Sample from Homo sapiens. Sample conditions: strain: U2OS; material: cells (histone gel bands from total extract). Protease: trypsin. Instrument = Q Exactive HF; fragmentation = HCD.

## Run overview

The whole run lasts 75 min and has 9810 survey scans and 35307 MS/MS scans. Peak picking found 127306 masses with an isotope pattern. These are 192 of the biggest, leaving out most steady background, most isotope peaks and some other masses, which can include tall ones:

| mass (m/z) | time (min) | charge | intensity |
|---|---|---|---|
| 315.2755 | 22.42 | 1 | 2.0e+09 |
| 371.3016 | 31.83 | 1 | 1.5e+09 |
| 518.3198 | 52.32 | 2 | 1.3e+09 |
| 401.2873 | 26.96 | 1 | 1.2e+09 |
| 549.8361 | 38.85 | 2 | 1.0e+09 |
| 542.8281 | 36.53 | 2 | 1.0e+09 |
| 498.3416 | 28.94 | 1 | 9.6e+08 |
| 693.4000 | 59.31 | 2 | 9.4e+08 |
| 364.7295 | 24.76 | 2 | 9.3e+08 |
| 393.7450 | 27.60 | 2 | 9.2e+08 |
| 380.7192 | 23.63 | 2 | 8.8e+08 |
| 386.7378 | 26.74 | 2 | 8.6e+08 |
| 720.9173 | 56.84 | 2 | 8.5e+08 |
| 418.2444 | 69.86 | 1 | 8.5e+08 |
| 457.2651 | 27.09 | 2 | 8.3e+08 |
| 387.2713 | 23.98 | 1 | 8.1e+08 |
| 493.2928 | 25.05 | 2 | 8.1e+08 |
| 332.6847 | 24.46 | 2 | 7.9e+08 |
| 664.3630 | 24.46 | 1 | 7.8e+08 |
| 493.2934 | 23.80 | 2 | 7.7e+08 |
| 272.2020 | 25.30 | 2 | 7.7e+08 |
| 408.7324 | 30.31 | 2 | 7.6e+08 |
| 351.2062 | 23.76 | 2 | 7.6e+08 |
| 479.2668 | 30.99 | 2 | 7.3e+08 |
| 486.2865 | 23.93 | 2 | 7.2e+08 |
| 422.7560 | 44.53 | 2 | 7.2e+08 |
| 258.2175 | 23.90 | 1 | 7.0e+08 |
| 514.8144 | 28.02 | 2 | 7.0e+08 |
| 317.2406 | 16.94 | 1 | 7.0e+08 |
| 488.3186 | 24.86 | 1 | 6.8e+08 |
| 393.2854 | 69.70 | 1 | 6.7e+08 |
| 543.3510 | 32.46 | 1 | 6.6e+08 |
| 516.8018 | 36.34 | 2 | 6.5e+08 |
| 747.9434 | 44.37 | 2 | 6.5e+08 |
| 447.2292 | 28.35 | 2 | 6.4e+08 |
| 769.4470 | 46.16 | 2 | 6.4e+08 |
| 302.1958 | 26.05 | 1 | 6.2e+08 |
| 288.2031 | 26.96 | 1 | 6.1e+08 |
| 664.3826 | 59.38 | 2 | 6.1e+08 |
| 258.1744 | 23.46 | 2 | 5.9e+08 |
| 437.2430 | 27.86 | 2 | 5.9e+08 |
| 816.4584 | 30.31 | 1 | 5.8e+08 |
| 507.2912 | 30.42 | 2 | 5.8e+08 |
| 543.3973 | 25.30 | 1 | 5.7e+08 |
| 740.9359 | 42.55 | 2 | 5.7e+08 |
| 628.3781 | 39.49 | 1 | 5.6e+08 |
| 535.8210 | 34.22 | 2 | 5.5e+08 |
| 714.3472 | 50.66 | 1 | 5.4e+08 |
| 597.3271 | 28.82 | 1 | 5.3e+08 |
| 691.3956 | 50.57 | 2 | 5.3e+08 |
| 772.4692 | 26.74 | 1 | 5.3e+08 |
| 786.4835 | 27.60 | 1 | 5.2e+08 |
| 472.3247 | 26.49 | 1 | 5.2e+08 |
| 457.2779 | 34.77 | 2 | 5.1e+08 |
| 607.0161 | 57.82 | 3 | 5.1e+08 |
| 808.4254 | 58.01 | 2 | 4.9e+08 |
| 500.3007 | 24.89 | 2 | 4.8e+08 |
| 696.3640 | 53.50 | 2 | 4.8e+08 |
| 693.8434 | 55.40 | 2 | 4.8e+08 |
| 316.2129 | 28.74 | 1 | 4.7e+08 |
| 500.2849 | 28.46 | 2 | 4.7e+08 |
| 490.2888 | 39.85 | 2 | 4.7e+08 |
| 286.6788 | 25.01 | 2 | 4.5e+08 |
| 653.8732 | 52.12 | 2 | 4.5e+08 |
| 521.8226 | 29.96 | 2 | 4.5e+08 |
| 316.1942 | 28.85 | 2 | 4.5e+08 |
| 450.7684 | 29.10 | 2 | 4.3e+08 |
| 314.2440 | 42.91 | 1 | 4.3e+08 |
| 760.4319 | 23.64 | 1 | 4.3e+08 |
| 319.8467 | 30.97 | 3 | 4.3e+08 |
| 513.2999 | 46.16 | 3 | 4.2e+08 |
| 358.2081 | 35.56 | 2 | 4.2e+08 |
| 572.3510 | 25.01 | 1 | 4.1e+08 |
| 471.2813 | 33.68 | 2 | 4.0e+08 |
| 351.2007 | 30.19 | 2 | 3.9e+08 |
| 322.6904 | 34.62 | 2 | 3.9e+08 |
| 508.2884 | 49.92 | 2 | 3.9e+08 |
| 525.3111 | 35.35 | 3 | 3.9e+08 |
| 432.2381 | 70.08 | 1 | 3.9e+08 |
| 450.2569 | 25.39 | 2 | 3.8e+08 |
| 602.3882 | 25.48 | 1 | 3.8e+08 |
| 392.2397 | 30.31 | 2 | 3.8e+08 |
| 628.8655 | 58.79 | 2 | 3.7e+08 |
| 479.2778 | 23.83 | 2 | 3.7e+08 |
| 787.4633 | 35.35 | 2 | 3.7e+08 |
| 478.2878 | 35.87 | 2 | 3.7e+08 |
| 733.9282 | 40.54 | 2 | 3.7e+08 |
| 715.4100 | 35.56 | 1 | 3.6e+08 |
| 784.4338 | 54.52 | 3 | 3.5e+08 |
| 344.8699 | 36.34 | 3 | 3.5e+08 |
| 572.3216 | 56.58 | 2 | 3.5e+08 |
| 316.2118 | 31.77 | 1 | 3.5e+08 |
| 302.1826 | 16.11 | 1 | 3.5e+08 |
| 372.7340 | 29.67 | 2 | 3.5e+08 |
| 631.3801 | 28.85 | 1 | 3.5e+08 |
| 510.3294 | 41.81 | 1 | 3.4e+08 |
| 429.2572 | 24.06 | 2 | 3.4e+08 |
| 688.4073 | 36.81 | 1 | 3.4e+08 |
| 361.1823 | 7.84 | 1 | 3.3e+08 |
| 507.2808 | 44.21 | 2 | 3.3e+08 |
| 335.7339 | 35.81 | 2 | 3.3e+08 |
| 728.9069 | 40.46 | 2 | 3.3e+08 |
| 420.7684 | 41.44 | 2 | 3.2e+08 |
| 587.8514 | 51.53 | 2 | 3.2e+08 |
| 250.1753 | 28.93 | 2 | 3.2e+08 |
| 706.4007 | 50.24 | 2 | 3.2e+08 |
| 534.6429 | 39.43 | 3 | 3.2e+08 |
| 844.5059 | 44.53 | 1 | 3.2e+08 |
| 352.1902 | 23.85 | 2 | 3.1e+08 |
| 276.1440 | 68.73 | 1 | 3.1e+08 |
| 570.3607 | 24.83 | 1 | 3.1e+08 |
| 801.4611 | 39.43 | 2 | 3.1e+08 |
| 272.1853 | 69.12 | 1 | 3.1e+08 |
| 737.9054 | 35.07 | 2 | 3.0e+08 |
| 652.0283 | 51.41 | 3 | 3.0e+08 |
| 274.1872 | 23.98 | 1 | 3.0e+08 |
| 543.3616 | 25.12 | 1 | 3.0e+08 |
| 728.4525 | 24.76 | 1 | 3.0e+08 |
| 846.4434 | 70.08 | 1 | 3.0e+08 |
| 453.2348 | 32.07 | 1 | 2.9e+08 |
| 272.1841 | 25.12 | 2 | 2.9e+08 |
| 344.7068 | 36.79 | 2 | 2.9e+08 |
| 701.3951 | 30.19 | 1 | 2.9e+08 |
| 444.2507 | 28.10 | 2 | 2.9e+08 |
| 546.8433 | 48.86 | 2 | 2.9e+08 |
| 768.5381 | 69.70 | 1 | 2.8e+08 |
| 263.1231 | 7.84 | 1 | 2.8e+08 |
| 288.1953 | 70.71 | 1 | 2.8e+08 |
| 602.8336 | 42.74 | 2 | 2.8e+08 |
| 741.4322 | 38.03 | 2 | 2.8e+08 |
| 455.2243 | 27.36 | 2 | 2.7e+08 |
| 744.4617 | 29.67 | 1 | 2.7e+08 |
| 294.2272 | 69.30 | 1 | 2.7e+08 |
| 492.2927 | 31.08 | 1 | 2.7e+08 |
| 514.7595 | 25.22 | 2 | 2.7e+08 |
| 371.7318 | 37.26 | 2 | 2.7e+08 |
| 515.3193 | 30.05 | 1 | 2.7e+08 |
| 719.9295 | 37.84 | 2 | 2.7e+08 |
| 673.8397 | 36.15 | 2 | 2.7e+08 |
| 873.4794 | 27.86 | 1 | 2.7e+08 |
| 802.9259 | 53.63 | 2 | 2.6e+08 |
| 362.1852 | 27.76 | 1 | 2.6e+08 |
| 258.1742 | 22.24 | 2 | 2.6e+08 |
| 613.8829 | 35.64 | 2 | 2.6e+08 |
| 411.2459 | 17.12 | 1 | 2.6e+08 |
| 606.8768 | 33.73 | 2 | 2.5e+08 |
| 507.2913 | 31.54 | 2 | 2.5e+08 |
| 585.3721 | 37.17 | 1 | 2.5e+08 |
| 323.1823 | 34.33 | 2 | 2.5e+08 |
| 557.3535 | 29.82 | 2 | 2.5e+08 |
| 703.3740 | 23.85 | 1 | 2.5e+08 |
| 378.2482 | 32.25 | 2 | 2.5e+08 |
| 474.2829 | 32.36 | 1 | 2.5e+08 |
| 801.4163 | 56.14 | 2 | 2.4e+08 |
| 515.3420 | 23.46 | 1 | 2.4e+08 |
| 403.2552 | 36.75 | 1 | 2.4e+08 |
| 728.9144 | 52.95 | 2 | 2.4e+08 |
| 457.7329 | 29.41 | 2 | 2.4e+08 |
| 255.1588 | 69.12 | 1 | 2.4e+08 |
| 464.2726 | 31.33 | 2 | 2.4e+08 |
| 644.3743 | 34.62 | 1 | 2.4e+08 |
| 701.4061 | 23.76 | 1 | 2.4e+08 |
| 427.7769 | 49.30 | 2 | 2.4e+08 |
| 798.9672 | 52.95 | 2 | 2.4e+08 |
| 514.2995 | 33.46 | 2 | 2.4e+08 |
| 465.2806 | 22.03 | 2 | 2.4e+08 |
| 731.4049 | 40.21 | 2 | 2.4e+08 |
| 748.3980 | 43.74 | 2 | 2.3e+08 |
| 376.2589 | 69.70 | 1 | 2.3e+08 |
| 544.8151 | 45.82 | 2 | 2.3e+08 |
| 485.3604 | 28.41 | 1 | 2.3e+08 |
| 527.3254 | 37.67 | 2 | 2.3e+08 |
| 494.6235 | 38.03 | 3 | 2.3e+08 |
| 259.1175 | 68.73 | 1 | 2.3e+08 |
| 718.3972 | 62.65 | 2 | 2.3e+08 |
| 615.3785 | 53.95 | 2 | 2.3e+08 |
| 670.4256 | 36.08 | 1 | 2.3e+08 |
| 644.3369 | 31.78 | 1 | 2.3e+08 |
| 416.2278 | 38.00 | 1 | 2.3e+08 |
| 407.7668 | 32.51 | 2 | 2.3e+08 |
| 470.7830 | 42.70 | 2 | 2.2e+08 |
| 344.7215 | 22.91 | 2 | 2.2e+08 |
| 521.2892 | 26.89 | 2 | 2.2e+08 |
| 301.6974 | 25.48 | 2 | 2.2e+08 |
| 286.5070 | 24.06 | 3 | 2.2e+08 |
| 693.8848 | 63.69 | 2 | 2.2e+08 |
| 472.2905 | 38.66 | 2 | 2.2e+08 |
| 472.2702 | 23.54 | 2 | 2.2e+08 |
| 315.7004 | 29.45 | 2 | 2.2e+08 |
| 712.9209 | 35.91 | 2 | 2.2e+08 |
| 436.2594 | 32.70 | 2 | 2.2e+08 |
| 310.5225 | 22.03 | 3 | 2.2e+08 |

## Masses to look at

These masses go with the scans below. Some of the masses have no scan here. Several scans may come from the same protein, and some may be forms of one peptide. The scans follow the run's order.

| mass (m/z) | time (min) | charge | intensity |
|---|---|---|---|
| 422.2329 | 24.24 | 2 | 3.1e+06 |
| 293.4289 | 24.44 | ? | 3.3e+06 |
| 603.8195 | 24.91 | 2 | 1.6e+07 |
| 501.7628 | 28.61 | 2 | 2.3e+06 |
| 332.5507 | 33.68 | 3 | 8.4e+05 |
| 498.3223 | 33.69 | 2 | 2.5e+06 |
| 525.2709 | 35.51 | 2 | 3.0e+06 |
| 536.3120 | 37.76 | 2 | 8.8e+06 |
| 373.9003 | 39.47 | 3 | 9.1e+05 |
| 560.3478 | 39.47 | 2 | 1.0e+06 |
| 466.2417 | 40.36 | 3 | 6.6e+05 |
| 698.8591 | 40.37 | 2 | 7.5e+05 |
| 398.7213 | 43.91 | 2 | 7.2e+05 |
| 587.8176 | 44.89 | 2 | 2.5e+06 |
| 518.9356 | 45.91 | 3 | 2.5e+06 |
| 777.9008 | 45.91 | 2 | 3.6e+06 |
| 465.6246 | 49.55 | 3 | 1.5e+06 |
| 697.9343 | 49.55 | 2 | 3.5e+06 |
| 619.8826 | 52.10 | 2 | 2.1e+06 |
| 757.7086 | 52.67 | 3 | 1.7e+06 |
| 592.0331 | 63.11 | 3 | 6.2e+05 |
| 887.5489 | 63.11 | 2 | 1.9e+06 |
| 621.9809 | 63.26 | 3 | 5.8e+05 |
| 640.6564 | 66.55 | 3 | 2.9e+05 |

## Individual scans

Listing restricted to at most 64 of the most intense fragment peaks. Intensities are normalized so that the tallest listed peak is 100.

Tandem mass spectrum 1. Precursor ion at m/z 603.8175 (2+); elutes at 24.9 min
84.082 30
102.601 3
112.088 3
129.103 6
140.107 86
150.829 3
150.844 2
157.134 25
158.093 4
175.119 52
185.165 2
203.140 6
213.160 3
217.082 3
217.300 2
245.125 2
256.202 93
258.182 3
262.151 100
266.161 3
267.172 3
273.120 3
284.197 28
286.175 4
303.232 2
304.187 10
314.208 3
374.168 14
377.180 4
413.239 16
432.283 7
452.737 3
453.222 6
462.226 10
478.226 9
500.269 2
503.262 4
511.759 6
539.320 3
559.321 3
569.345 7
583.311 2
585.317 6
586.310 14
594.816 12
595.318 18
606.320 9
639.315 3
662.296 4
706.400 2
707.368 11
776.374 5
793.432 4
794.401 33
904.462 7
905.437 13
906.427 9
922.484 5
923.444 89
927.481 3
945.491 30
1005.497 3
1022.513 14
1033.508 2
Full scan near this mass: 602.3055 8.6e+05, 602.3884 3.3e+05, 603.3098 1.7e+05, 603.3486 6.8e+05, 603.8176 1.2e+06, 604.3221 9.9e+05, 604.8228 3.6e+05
Suggested sequence: K(prop)VESTKTDSR
Match probability: 80%
Also possible: (prop)-KVESTKTDSR (confidence 10%)
These differ only in where the modification sits.
From: Peptidyl-prolyl cis-trans isomerase B (PPIB, P23284)
Assignments, assuming the first: y2 = 262.15 | a2 = 256.20 | y8 = 923.44 | y1 = 175.12 | y7 = 794.40 | b8 = 945.49 | Imm-K-NH3 = 84.08 | b2 = 284.20 | a1 = 157.13 | b3 = 413.24 | y9 = 1022.51 | y8-H2O = 905.44 | parent-H2O 2+ = 594.82 | y6 = 707.37 | y8 2+ = 462.23 | y4 = 478.23 | y5 = 606.32 | y9 2+ = 511.76 | y8-H2O 2+ = 453.22 | y3 = 377.18 | y1-NH3 = 158.09 | b8-H2O = 927.48 | Imm-R-NH3 = 112.09 | b2-NH3 = 267.17 | int ES = 217.08 | b5-H2O = 583.31 | y2-NH3 = 245.13 | b4 = 500.27

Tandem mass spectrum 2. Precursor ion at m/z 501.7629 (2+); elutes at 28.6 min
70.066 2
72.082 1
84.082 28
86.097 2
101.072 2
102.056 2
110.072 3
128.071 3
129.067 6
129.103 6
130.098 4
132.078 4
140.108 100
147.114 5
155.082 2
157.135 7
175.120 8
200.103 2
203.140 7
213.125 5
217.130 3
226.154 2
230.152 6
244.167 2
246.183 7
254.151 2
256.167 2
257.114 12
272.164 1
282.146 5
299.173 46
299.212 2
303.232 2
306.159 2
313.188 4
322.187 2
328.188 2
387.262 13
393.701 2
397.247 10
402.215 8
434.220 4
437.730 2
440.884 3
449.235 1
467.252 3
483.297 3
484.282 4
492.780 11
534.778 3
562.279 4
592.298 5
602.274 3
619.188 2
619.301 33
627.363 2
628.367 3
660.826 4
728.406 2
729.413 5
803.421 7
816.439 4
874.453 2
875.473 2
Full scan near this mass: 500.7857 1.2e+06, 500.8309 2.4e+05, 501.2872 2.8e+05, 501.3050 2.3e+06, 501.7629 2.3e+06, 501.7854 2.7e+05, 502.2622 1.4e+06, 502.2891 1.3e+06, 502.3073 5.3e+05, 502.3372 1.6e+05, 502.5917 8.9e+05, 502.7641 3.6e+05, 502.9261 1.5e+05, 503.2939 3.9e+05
Suggested sequence: AGAK(prop)GQQMR
Match probability: 90%
From: Probable rRNA-processing protein EBP2 (EBNA1BP2, Q99848)
Assignments: y5 = 619.30 | y1 = 175.12 | y6 2+ = 402.22 | y6 = 803.42 | b2 = 129.07 | y4 = 562.28 | y3 = 434.22 | y5-NH3 = 602.27 | b3 = 200.10 | a2 = 101.07 | y2 = 306.16 | y6-NH3 2+ = 393.70 | y7 = 874.45 | y7 2+ = 437.73

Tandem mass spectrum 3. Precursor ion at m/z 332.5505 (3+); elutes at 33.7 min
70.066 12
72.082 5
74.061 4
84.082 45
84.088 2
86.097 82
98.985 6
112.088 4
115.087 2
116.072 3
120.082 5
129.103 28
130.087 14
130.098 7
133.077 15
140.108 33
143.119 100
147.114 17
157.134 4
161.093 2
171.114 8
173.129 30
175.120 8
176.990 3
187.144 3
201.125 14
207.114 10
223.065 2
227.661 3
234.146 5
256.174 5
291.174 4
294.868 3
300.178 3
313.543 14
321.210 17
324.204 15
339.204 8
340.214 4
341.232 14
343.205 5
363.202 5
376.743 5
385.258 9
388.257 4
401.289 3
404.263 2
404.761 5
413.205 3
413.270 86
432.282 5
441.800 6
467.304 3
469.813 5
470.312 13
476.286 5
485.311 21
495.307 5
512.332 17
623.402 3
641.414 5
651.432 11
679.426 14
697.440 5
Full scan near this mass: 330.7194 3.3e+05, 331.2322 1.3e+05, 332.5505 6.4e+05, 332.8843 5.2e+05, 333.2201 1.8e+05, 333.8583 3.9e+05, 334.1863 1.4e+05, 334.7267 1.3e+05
Suggested sequence: GLK(prop)RPGK(prop)K
Match probability: 90%
From: Probable rRNA-processing protein EBP2 (EBNA1BP2, Q99848)
Assignments: a2 = 143.12 | y6 2+ = 413.27 | Imm-L/I = 86.10 | Imm-K-NH3 = 84.08 | y1-H2O = 129.10 | y4 = 485.31 | y5 2+ = 321.21 | y1 = 147.11 | b6-H2O 2+ = 324.20 | y7 3+ = 313.54 | int K(prop)R = 341.23 | y1-NH3 = 130.09 | Imm-P = 70.07 | b2 = 171.11 | int PGK(prop) = 339.20 | y7 2+ = 469.81 | b4 2+ = 256.17 | int K(prop)RPG = 495.31 | y6-NH3 2+ = 404.76 | y5 = 641.41 | y3 = 388.26 | Imm-R-NH3 = 112.09 | y1 2+ = 74.06

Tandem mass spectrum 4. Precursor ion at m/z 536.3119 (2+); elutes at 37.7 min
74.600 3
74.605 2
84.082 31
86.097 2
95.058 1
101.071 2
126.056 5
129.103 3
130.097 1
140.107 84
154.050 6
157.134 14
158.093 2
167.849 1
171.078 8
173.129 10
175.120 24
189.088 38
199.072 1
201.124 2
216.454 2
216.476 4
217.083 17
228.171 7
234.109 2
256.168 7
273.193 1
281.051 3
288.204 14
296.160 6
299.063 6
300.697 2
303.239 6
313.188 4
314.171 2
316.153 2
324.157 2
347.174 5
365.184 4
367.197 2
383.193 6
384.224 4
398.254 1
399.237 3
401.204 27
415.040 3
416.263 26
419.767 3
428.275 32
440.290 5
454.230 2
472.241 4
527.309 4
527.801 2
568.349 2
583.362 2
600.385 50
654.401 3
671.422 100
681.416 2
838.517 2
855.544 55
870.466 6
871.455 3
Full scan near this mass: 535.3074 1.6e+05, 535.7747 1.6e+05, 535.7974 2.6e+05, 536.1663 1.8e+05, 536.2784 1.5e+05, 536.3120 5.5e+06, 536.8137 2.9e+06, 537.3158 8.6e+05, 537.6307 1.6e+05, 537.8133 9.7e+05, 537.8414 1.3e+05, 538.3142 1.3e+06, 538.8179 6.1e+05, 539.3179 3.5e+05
Suggested sequence: SEK(prop)AK(prop)QLR
Match probability: 90%
From: Probable rRNA-processing protein EBP2 (EBNA1BP2, Q99848)
Assignments: y5 = 671.42 | y6 = 855.54 | y4 = 600.39 | a2 = 189.09 | y6 2+ = 428.28 | b3 = 401.20 | y3 = 416.26 | y1 = 175.12 | b2 = 217.08 | y2 = 288.20 | int K(prop)A-CO = 228.17 | int K(prop)A = 256.17 | b3-H2O = 383.19 | int EK(prop)-H2O = 296.16 | int K(prop)AK(prop) = 440.29 | parent-H2O 2+ = 527.31 | int AK(prop)Q = 384.22 | int K(prop)Q = 313.19 | b4 = 472.24 | y3-NH3 = 399.24 | y6-NH3 2+ = 419.77 | y5-NH3 = 654.40 | int EK(prop) = 314.17 | Imm-L/I = 86.10 | y6-NH3 = 838.52 | parent-NH3 2+ = 527.80 | b4-H2O = 454.23 | y4-NH3 = 583.36 | y4 2+ = 300.70 | int K(prop)AK(prop)Q = 568.35 | y1-NH3 = 158.09 | Imm-Q = 101.07 | b2-H2O = 199.07 | y3-H2O = 398.25

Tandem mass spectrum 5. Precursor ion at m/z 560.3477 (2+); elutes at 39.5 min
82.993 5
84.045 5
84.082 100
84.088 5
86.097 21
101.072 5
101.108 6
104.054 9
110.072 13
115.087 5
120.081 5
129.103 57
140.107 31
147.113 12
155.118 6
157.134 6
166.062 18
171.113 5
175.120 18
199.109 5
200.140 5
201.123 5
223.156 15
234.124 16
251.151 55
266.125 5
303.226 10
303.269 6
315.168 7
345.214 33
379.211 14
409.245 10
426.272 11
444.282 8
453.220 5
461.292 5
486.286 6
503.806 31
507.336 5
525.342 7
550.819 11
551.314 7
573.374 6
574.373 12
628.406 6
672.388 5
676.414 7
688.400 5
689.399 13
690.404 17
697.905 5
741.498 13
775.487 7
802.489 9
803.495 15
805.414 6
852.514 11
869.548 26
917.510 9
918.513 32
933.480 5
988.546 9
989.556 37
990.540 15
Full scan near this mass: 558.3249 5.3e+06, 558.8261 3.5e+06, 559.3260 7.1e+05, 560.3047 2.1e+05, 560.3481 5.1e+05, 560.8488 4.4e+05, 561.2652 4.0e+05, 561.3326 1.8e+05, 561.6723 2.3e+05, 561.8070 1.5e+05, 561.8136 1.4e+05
Suggested sequence: LHQLK(prop)VPTK
Match probability: 90%
From: Probable rRNA-processing protein EBP2 (EBNA1BP2, Q99848)
Assignments: Imm-K-NH3 = 84.08 | y1-H2O = 129.10 | b2 = 251.15 | y3 = 345.21 | y8 2+ = 503.81 | y7 = 869.55 | Imm-L/I = 86.10 | a2 = 223.16 | b3 = 379.21 | y6 = 741.50 | Imm-H = 110.07 | y1 = 147.11 | y4-H2O = 426.27 | y7-NH3 = 852.51 | y4 = 444.28 | int QLK(prop)V = 525.34 | b5 = 676.41 | b6 = 775.49 | Imm-K = 101.11 | y5 = 628.41 | Imm-Q-NH3 = 84.05 | Imm-Q = 101.07

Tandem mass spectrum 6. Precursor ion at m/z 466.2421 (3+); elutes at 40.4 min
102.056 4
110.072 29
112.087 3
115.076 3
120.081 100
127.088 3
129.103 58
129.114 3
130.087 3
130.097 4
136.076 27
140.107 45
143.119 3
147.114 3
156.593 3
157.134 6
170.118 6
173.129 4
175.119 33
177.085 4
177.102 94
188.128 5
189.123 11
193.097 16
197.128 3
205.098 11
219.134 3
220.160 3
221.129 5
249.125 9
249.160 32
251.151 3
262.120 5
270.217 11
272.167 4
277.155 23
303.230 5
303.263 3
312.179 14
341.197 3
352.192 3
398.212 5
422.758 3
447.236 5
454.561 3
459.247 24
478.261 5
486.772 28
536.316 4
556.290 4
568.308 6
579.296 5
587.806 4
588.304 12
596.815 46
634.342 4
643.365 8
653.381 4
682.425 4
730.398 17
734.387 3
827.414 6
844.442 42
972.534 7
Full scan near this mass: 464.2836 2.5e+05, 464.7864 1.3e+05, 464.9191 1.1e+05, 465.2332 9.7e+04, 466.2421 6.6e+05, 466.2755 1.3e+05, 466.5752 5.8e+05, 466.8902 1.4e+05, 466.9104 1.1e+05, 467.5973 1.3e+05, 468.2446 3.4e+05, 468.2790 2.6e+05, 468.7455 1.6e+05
Suggested sequence: GFGYKNSK(prop)FHR
Match probability: 90%
From: Peptidyl-prolyl cis-trans isomerase B (PPIB, P23284)
Assignments: Imm-F = 120.08 | a2 = 177.10 | y9 2+ = 596.82 | y6 = 844.44 | y1 = 175.12 | Imm-H = 110.07 | y7 2+ = 486.77 | Imm-Y = 136.08 | y3 = 459.25 | y5 = 730.40 | y2 = 312.18 | y9-NH3 2+ = 588.30 | b2 = 205.10 | y4 = 643.37 | y7 = 972.53 | y8 2+ = 568.31 | y6-NH3 = 827.41 | y7-NH3 2+ = 478.26 | b3 = 262.12 | y10 3+ = 447.24 | y9 3+ = 398.21 | y9-H2O 2+ = 587.81 | int SK(prop)FH = 556.29 | Imm-R-NH3 = 112.09 | y2 2+ = 156.59 | Imm-R = 129.11

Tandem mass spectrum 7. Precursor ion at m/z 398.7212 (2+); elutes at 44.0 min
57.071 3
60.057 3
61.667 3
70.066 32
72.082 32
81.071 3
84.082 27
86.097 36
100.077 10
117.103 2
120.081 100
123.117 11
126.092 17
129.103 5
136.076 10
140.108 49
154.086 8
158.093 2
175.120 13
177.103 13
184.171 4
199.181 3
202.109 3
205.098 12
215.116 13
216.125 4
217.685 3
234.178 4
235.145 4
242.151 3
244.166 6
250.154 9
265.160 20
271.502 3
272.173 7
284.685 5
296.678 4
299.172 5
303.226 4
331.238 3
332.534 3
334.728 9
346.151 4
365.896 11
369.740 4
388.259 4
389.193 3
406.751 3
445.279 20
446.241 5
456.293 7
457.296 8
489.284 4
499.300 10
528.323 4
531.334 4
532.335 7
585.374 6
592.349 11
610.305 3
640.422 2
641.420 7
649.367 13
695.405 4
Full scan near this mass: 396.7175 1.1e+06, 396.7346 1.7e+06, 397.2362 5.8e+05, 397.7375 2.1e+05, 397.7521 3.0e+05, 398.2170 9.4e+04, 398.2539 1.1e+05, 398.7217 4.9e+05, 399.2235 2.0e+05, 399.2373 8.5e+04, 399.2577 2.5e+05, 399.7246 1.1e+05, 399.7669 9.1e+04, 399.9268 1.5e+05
Suggested sequence: FGFGGK(prop)K
Match probability: 70%
Also possible: another sequence or form (confidence 30%)
From: Probable rRNA-processing protein EBP2 (EBNA1BP2, Q99848), if the peptide is right
Assignments: Imm-F = 120.08 | Imm-K-NH3 = 84.08 | y4 = 445.28 | y6 = 649.37 | a2 = 177.10 | b2 = 205.10 | y5 = 592.35 | y1-H2O = 129.10 | int GGK(prop) = 299.17 | int FGGK(prop) = 446.24 | y5 2+ = 296.68 | y3 = 388.26 | y2 = 331.24

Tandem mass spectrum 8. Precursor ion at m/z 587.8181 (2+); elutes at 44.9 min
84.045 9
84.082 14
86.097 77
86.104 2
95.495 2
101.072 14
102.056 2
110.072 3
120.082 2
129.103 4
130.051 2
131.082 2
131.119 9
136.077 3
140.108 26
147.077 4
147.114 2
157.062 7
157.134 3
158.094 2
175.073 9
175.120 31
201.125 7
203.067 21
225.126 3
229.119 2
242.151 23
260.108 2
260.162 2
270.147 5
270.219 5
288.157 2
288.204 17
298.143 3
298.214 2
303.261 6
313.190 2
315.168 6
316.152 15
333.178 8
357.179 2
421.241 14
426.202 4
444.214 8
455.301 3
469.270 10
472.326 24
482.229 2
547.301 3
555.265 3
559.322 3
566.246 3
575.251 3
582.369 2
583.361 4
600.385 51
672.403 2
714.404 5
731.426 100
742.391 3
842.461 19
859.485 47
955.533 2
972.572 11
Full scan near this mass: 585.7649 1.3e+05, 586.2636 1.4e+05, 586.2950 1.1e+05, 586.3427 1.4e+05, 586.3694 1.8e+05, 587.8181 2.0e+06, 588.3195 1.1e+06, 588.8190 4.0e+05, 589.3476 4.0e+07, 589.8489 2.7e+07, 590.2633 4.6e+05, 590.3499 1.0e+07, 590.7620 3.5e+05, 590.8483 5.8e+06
Suggested sequence: SDLQMQK(prop)IR
Match probability: 90%
From: Probable rRNA-processing protein EBP2 (EBNA1BP2, Q99848)
Assignments: y5 = 731.43 | Imm-L/I = 86.10 | y4 = 600.39 | y6 = 859.49 | y1 = 175.12 | y3 = 472.33 | int LQ = 242.15 | b2 = 203.07 | y6-NH3 = 842.46 | y2 = 288.20 | b3 = 316.15 | Imm-Q = 101.07 | y7 = 972.57 | Imm-Q-NH3 = 84.05 | a2 = 175.07 | b4 = 444.21 | int DL-CO = 201.13 | y5-NH3 = 714.40 | int K(prop)I-CO = 270.22 | y4-NH3 = 583.36 | b4-H2O = 426.20 | b5 = 575.25 | y3-NH3 = 455.30 | b3-H2O = 298.14 | a3 = 288.16 | int QM = 260.11 | int QK(prop) = 313.19 | y1-NH3 = 158.09 | int DL = 229.12 | int DLQ = 357.18 | int K(prop)I = 298.21

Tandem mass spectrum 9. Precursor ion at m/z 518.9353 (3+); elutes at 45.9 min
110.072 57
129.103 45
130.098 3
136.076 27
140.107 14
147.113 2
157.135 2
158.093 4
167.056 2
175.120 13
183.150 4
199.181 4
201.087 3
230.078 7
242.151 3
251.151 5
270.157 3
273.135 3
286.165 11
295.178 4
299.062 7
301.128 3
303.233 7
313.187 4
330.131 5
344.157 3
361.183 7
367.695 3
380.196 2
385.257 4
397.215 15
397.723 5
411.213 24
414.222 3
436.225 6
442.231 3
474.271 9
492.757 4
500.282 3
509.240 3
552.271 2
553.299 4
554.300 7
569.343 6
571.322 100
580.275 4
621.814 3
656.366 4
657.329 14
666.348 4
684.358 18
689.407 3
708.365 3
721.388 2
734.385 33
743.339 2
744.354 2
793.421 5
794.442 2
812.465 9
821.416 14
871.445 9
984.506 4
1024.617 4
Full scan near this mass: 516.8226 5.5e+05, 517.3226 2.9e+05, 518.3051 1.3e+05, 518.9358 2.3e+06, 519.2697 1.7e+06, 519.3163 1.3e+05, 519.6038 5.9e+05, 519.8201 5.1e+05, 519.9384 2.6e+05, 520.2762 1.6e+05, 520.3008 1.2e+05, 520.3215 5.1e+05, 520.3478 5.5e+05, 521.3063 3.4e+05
Suggested sequence: GK(prop)AEELHYPLGER
Match probability: 90%
From: Reticulocalbin-2 (RCN2, Q14257)
Assignments: y5 = 571.32 | Imm-H = 110.07 | y6 = 734.39 | Imm-Y = 136.08 | b7 2+ = 411.21 | b6 = 684.36 | y11 2+ = 657.33 | b7 = 821.42 | y1 = 175.12 | y5 2+ = 286.17 | y7 = 871.45 | y4 = 474.27 | y3 = 361.18 | y5-NH3 = 554.30 | y7 2+ = 436.23 | int AEE = 330.13 | a7 = 793.42 | int LH = 251.15 | b6-H2O = 666.35 | y1-NH3 = 158.09 | b3 = 313.19 | b3-H2O = 295.18 | a6 = 656.37 | int AE = 201.09 | y10 2+ = 621.81 | b2 = 242.15 | y3-NH3 = 344.16 | b4 = 442.23 | int EELH = 509.24 | int HY-CO = 273.14 | y6 2+ = 367.70 | int HY = 301.13 | int ELH = 380.20

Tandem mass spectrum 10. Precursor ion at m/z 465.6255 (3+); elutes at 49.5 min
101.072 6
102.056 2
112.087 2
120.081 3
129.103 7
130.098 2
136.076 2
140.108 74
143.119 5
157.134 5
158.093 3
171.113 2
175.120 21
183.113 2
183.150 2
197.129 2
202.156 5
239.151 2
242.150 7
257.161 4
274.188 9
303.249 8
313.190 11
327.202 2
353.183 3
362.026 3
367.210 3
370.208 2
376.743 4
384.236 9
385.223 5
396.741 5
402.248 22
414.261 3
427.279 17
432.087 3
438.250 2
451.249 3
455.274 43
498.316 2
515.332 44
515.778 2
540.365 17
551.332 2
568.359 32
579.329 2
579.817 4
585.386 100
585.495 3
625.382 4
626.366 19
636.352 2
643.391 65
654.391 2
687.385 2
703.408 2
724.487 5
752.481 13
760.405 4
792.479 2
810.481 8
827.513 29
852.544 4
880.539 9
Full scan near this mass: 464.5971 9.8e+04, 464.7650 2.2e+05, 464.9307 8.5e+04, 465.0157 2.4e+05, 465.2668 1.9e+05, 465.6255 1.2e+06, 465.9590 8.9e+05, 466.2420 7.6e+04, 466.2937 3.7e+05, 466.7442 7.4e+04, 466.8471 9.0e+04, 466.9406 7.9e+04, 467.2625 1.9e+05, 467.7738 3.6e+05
Suggested sequence: RINALK(prop)QLQVR
Match probability: 90%
From: Nucleosome assembly protein 1-like 4 (NAP1L4, Q99733)
Assignments: y5 = 643.39 | y4 = 515.33 | b4 = 455.27 | b5 = 568.36 | y6 = 827.51 | y3 = 402.25 | y1 = 175.12 | y5-NH3 = 626.37 | a4 = 427.28 | a5 = 540.37 | b6 = 752.48 | int K(prop)Q = 313.19 | b3 = 384.24 | y2 = 274.19 | b7 = 880.54 | y6-NH3 = 810.48 | int QL = 242.15 | Imm-Q = 101.07 | a6 = 724.49 | y3-NH3 = 385.22 | y2-NH3 = 257.16 | a7 = 852.54 | b6 2+ = 376.74 | y1-NH3 = 158.09 | y6 2+ = 414.26 | b3-NH3 = 367.21 | int QLQ = 370.21 | Imm-R-NH3 = 112.09 | b5-NH3 = 551.33 | b4-NH3 = 438.25

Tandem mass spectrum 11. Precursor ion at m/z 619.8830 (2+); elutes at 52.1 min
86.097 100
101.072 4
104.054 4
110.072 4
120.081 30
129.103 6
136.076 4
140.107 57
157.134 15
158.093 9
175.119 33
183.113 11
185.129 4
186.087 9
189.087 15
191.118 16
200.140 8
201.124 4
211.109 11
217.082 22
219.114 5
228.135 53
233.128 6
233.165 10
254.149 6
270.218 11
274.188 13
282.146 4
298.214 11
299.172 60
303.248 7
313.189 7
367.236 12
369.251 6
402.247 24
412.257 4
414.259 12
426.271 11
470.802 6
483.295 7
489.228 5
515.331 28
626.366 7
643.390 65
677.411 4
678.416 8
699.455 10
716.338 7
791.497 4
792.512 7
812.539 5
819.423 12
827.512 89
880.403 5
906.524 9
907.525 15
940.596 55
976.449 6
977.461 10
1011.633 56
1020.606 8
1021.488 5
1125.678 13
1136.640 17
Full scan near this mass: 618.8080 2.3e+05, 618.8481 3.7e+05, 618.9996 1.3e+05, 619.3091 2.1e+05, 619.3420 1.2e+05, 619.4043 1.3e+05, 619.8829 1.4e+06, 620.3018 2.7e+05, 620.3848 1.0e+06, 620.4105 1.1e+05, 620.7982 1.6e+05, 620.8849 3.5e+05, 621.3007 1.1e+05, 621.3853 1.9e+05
Relative to scan 10, this peptide measures about 156.10 Da lighter. Shared peaks include that scan's y1, y2, y3, y4, y5, y6 and y6 2+. Moved by the same mass: scan 10's b3 to 228.14 (b2 here), b4 to 299.17 (b3 here), b5 to 412.26 (b4 here).
Suggested sequence: INALK(prop)QLQVR
Match probability: 90%
From: Nucleosome assembly protein 1-like 4 (NAP1L4, Q99733)
Assignments: Imm-L/I = 86.10 | y6 = 827.51 | y5 = 643.39 | b3 = 299.17 | y8 = 1011.63 | y7 = 940.60 | b2 = 228.14 | y1 = 175.12 | y4 = 515.33 | y3 = 402.25 | int AL-CO = 157.13 | y2 = 274.19 | y9 = 1125.68 | y6 2+ = 414.26 | int LK(prop) = 298.21 | int LK(prop)Q = 426.27 | int LK(prop)-CO = 270.22 | b2-NH3 = 211.11 | y1-NH3 = 158.09 | int NA = 186.09 | a2 = 200.14 | b8 2+ = 483.30 | int K(prop)Q = 313.19 | y5-NH3 = 626.37 | int ALK(prop) = 369.25 | y7 2+ = 470.80 | int AL = 185.13 | Imm-Q = 101.07 | b4 = 412.26 | b3-NH3 = 282.15

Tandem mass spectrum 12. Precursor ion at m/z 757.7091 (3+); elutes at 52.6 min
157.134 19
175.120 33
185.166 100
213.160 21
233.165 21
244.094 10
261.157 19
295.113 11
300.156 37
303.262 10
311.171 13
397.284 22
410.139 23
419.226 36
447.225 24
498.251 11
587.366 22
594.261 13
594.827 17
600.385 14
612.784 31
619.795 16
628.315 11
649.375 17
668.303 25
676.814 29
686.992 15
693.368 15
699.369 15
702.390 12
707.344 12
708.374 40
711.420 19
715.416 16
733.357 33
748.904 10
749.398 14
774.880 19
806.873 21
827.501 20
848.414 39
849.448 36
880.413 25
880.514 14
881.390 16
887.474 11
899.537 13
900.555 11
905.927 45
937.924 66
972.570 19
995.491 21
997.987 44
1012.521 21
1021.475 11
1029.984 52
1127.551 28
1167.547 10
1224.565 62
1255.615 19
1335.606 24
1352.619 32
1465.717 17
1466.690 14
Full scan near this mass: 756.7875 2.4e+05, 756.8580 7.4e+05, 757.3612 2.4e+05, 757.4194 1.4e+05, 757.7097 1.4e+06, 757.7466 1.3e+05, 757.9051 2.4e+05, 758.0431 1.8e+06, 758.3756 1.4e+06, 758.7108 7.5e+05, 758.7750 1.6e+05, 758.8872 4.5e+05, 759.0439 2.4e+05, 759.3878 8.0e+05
Suggested sequence: VIK(prop)DFM(ox)IQGGDFTRGDGTGGK
Match probability: 90%
From: Peptidyl-prolyl cis-trans isomerase B (PPIB, P23284)
Assignments: a2 = 185.17 | y18 2+ = 937.92 | y13 = 1224.57 | y19 2+ = 1029.98 | y18-CH4SO 2+ = 905.93 | y19-CH4SO 2+ = 997.99 | y9 = 848.41 | int K(prop)D = 300.16 | y5 = 419.23 | y15 2+ = 733.36 | y14 = 1352.62 | y13 2+ = 612.78 | y14 2+ = 676.81 | y14-NH3 2+ = 668.30 | y17 2+ = 880.41 | int K(prop)DF = 447.23 | y14-NH3 = 1335.61 | int DFM(ox) = 410.14 | b3 = 397.28 | b2 = 213.16 | y16 2+ = 806.87 | y10 = 995.49 | y3 = 261.16 | y16-CH4SO 2+ = 774.88 | y15 = 1465.72 | y19 3+ = 686.99 | int K(prop)DFM(ox) = 594.26 | int FM(ox) = 295.11 | y10 2+ = 498.25 | y19-NH3 2+ = 1021.48 | y12 = 1167.55

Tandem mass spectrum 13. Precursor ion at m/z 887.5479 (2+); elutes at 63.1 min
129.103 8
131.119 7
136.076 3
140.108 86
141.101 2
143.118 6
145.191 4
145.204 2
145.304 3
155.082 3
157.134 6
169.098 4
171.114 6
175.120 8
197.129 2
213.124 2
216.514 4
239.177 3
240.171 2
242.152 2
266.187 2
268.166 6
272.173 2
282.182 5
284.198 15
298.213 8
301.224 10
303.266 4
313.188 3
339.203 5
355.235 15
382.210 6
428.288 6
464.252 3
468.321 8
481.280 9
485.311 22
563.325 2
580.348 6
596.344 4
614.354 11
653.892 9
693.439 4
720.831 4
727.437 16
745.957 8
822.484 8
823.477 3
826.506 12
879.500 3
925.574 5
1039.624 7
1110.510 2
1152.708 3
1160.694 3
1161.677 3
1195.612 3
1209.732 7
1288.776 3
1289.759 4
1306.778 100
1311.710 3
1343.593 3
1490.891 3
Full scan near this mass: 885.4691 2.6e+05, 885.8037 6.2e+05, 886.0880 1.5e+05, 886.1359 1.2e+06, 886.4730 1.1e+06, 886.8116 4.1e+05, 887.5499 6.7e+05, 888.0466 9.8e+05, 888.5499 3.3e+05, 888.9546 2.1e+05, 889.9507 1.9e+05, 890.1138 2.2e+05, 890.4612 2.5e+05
Suggested sequence: GLLK(prop)PGLNVVLEGPK(prop)K
Match probability: 90%
From: Probable rRNA-processing protein EBP2 (EBNA1BP2, Q99848)
Assignments: y12 = 1306.78 | y4 = 485.31 | y6 = 727.44 | b3 = 284.20 | y7 = 826.51 | y5 = 614.35 | y12 2+ = 653.89 | int PGLNV = 481.28 | y13 2+ = 745.96 | int LK(prop) = 298.21 | y1-H2O = 129.10 | b4 = 468.32 | y9 = 1039.62 | y11 = 1209.73 | a2 = 143.12 | b2 = 171.11 | y3 = 428.29 | int PGLN = 382.21 | int PGL = 268.17 | int PGLNVV = 580.35 | int K(prop)PG = 339.20 | int K(prop)P = 282.18 | y8 = 925.57 | y5-H2O = 596.34 | int PG = 155.08 | int NVV = 313.19 | y10 = 1152.71 | y12-H2O = 1288.78 | y13 = 1490.89 | b3-H2O = 266.19

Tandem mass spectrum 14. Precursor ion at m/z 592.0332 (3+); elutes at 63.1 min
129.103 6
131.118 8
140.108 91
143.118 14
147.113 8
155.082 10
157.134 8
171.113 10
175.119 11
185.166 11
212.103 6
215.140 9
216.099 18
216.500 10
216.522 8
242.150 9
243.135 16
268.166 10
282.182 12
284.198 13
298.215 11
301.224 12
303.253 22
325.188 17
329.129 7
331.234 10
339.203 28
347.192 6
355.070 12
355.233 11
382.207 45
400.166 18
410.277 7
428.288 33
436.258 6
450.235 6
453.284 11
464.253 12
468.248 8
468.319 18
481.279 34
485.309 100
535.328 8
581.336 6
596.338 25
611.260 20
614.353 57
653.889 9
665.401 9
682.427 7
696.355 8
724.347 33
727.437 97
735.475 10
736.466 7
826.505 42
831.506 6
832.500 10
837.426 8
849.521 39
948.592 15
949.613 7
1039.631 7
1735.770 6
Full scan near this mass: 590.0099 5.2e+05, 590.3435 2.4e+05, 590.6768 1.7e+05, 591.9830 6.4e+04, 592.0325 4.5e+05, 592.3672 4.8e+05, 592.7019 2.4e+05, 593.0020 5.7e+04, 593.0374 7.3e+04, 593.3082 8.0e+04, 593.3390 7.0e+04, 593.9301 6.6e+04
The same neutral mass as scan 13, at another charge and at about the same time. Shared peaks include that scan's b3, b4, y3, y4, y5, y6, y7 and y12 2+.
Suggested sequence: GLLK(prop)PGLNVVLEGPK(prop)K
Match probability: 90%
From: Probable rRNA-processing protein EBP2 (EBNA1BP2, Q99848)
Assignments: y4 = 485.31 | y6 = 727.44 | y5 = 614.35 | int PGLN = 382.21 | y7 = 826.51 | b8 = 849.52 | int PGLNV = 481.28 | y3 = 428.29 | int K(prop)PG = 339.20 | y5-H2O = 596.34 | b4 = 468.32 | int LE = 243.14 | b9 = 948.59 | a2 = 143.12 | b3 = 284.20 | int K(prop)P = 282.18 | int LK(prop) = 298.22 | b7 = 735.48 | b8-NH3 = 832.50 | b2 = 171.11 | y2 = 331.23 | int PGL = 268.17 | int PG = 155.08 | b13-NH3 2+ = 665.40 | int LE-CO = 215.14 | y12 2+ = 653.89 | int EGPK(prop) = 468.25 | y1 = 147.11 | y3-H2O = 410.28 | y1-H2O = 129.10 | b8-H2O = 831.51

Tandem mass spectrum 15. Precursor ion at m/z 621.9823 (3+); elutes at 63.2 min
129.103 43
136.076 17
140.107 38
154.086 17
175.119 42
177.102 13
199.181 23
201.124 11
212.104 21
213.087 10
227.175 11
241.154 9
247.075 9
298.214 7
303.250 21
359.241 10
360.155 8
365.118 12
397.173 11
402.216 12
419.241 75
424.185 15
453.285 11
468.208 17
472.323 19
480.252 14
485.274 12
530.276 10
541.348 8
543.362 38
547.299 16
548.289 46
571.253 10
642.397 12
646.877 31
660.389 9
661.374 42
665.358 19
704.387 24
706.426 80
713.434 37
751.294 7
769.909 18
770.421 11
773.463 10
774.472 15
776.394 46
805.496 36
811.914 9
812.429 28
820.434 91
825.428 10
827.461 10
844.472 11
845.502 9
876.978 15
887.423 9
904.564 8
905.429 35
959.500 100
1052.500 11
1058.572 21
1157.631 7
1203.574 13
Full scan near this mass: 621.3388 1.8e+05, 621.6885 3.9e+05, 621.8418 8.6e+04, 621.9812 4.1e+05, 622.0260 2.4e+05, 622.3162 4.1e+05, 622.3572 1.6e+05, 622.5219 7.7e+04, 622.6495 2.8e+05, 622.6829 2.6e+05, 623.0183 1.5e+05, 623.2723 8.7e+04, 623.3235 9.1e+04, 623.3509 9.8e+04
Suggested sequence: KIPNPDFFEDLEPFR
Match probability: 99%
From: Calnexin (CANX, P27824)
Assignments: b8 = 959.50 | y3 = 419.24 | y6 = 776.39 | y4 = 548.29 | y1 = 175.12 | y5 = 661.37 | y7 = 905.43 | b7 = 812.43 | b6 = 665.36 | int FFE = 424.19 | b8 2+ = 480.25 | b10 = 1203.57 | y3-NH3 = 402.22 | y8 = 1052.50 | b4 = 453.29 | y4-H2O = 530.28 | int PNPDF = 571.25 | y7-H2O = 887.42 | int PDF = 360.16 | int PDFFED = 751.29

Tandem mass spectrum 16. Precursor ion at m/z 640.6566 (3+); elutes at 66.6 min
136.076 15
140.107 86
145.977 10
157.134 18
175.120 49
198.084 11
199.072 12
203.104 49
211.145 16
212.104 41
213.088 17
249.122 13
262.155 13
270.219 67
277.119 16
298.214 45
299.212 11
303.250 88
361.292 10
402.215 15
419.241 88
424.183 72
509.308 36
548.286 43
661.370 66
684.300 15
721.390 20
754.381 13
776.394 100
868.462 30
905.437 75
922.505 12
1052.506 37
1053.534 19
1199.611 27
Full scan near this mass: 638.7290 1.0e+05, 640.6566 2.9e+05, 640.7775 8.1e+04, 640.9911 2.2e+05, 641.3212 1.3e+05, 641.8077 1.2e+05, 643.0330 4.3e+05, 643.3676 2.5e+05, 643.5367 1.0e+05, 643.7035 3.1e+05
Relative to scan 15, this peptide measures about 56.02 Da heavier. Shared peaks include that scan's y1, y3, y4, y5, y6, y7 and y8. Moved by the same mass: that scan's b4 to 509.31, b6 to 721.39, b7 to 868.46.
Suggested sequence: (prop)-KIPNPDFFEDLEPFR
Match probability: 60%
Also possible: K(prop)IPNPDFFEDLEPFR (confidence 30%)
These differ only in where the modification sits.
From: Calnexin (CANX, P27824)
Assignments, assuming the first: y6 = 776.39 | y3 = 419.24 | y7 = 905.44 | int PNPD = 424.18 | a2 = 270.22 | y5 = 661.37 | y1 = 175.12 | b2 = 298.21 | y4 = 548.29 | int PN = 212.10 | y8 = 1052.51 | b4 = 509.31 | b7 = 868.46 | b6 = 721.39 | a1 = 157.13 | int PD = 213.09 | int IP = 211.15 | int FE = 277.12 | y3-NH3 = 402.22 | int FE-CO = 249.12

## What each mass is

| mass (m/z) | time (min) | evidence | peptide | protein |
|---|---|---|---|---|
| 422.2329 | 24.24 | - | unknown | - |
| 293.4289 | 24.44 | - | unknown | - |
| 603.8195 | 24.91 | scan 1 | K(prop)VESTKTDSR (site uncertain) | PPIB |
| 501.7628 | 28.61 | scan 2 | AGAK(prop)GQQMR | EBNA1BP2 |
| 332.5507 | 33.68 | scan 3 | GLK(prop)RPGK(prop)K | EBNA1BP2 |
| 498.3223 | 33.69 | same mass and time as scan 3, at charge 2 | GLK(prop)RPGK(prop)K | EBNA1BP2 |
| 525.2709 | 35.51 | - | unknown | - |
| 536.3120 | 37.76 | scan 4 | SEK(prop)AK(prop)QLR | EBNA1BP2 |
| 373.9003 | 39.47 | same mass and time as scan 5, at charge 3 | LHQLK(prop)VPTK | EBNA1BP2 |
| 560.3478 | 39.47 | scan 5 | LHQLK(prop)VPTK | EBNA1BP2 |
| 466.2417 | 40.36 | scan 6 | GFGYKNSK(prop)FHR | PPIB |
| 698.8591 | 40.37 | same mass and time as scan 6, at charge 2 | GFGYKNSK(prop)FHR | PPIB |
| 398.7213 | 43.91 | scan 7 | FGFGGK(prop)K (uncertain) | EBNA1BP2, if the peptide is right |
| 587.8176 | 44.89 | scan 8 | SDLQMQK(prop)IR | EBNA1BP2 |
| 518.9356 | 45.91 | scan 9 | GK(prop)AEELHYPLGER | RCN2 |
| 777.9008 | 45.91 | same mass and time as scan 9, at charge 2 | GK(prop)AEELHYPLGER | RCN2 |
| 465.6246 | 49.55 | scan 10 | RINALK(prop)QLQVR | NAP1L4 |
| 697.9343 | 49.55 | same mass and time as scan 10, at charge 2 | RINALK(prop)QLQVR | NAP1L4 |
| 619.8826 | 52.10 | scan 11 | INALK(prop)QLQVR | NAP1L4 |
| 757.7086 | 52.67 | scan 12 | VIK(prop)DFM(ox)IQGGDFTRGDGTGGK | PPIB |
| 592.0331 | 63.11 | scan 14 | GLLK(prop)PGLNVVLEGPK(prop)K | EBNA1BP2 |
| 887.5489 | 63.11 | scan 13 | GLLK(prop)PGLNVVLEGPK(prop)K | EBNA1BP2 |
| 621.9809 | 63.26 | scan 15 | KIPNPDFFEDLEPFR | CANX |
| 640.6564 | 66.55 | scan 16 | (prop)-KIPNPDFFEDLEPFR (site uncertain) | CANX |

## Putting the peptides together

- Scans 1, 6 and 12: 3 peptides of Peptidyl-prolyl cis-trans isomerase B (PPIB, P23284). These scans cover residues 85-116 and 181-190 of its 216 residues.
- Scans 2, 3, 4, 5, 8, 13 and 14: 6 peptides of Probable rRNA-processing protein EBP2 (EBNA1BP2, Q99848). These scans cover residues 30-45, 123-131, 143-151, 164-171, 226-234 and 280-287 of its 306 residues. Scan 7 may belong here too.
- Scans 10 and 11: 2 peptides of Nucleosome assembly protein 1-like 4 (NAP1L4, Q99733). These scans cover residues 66-76 of its 375 residues.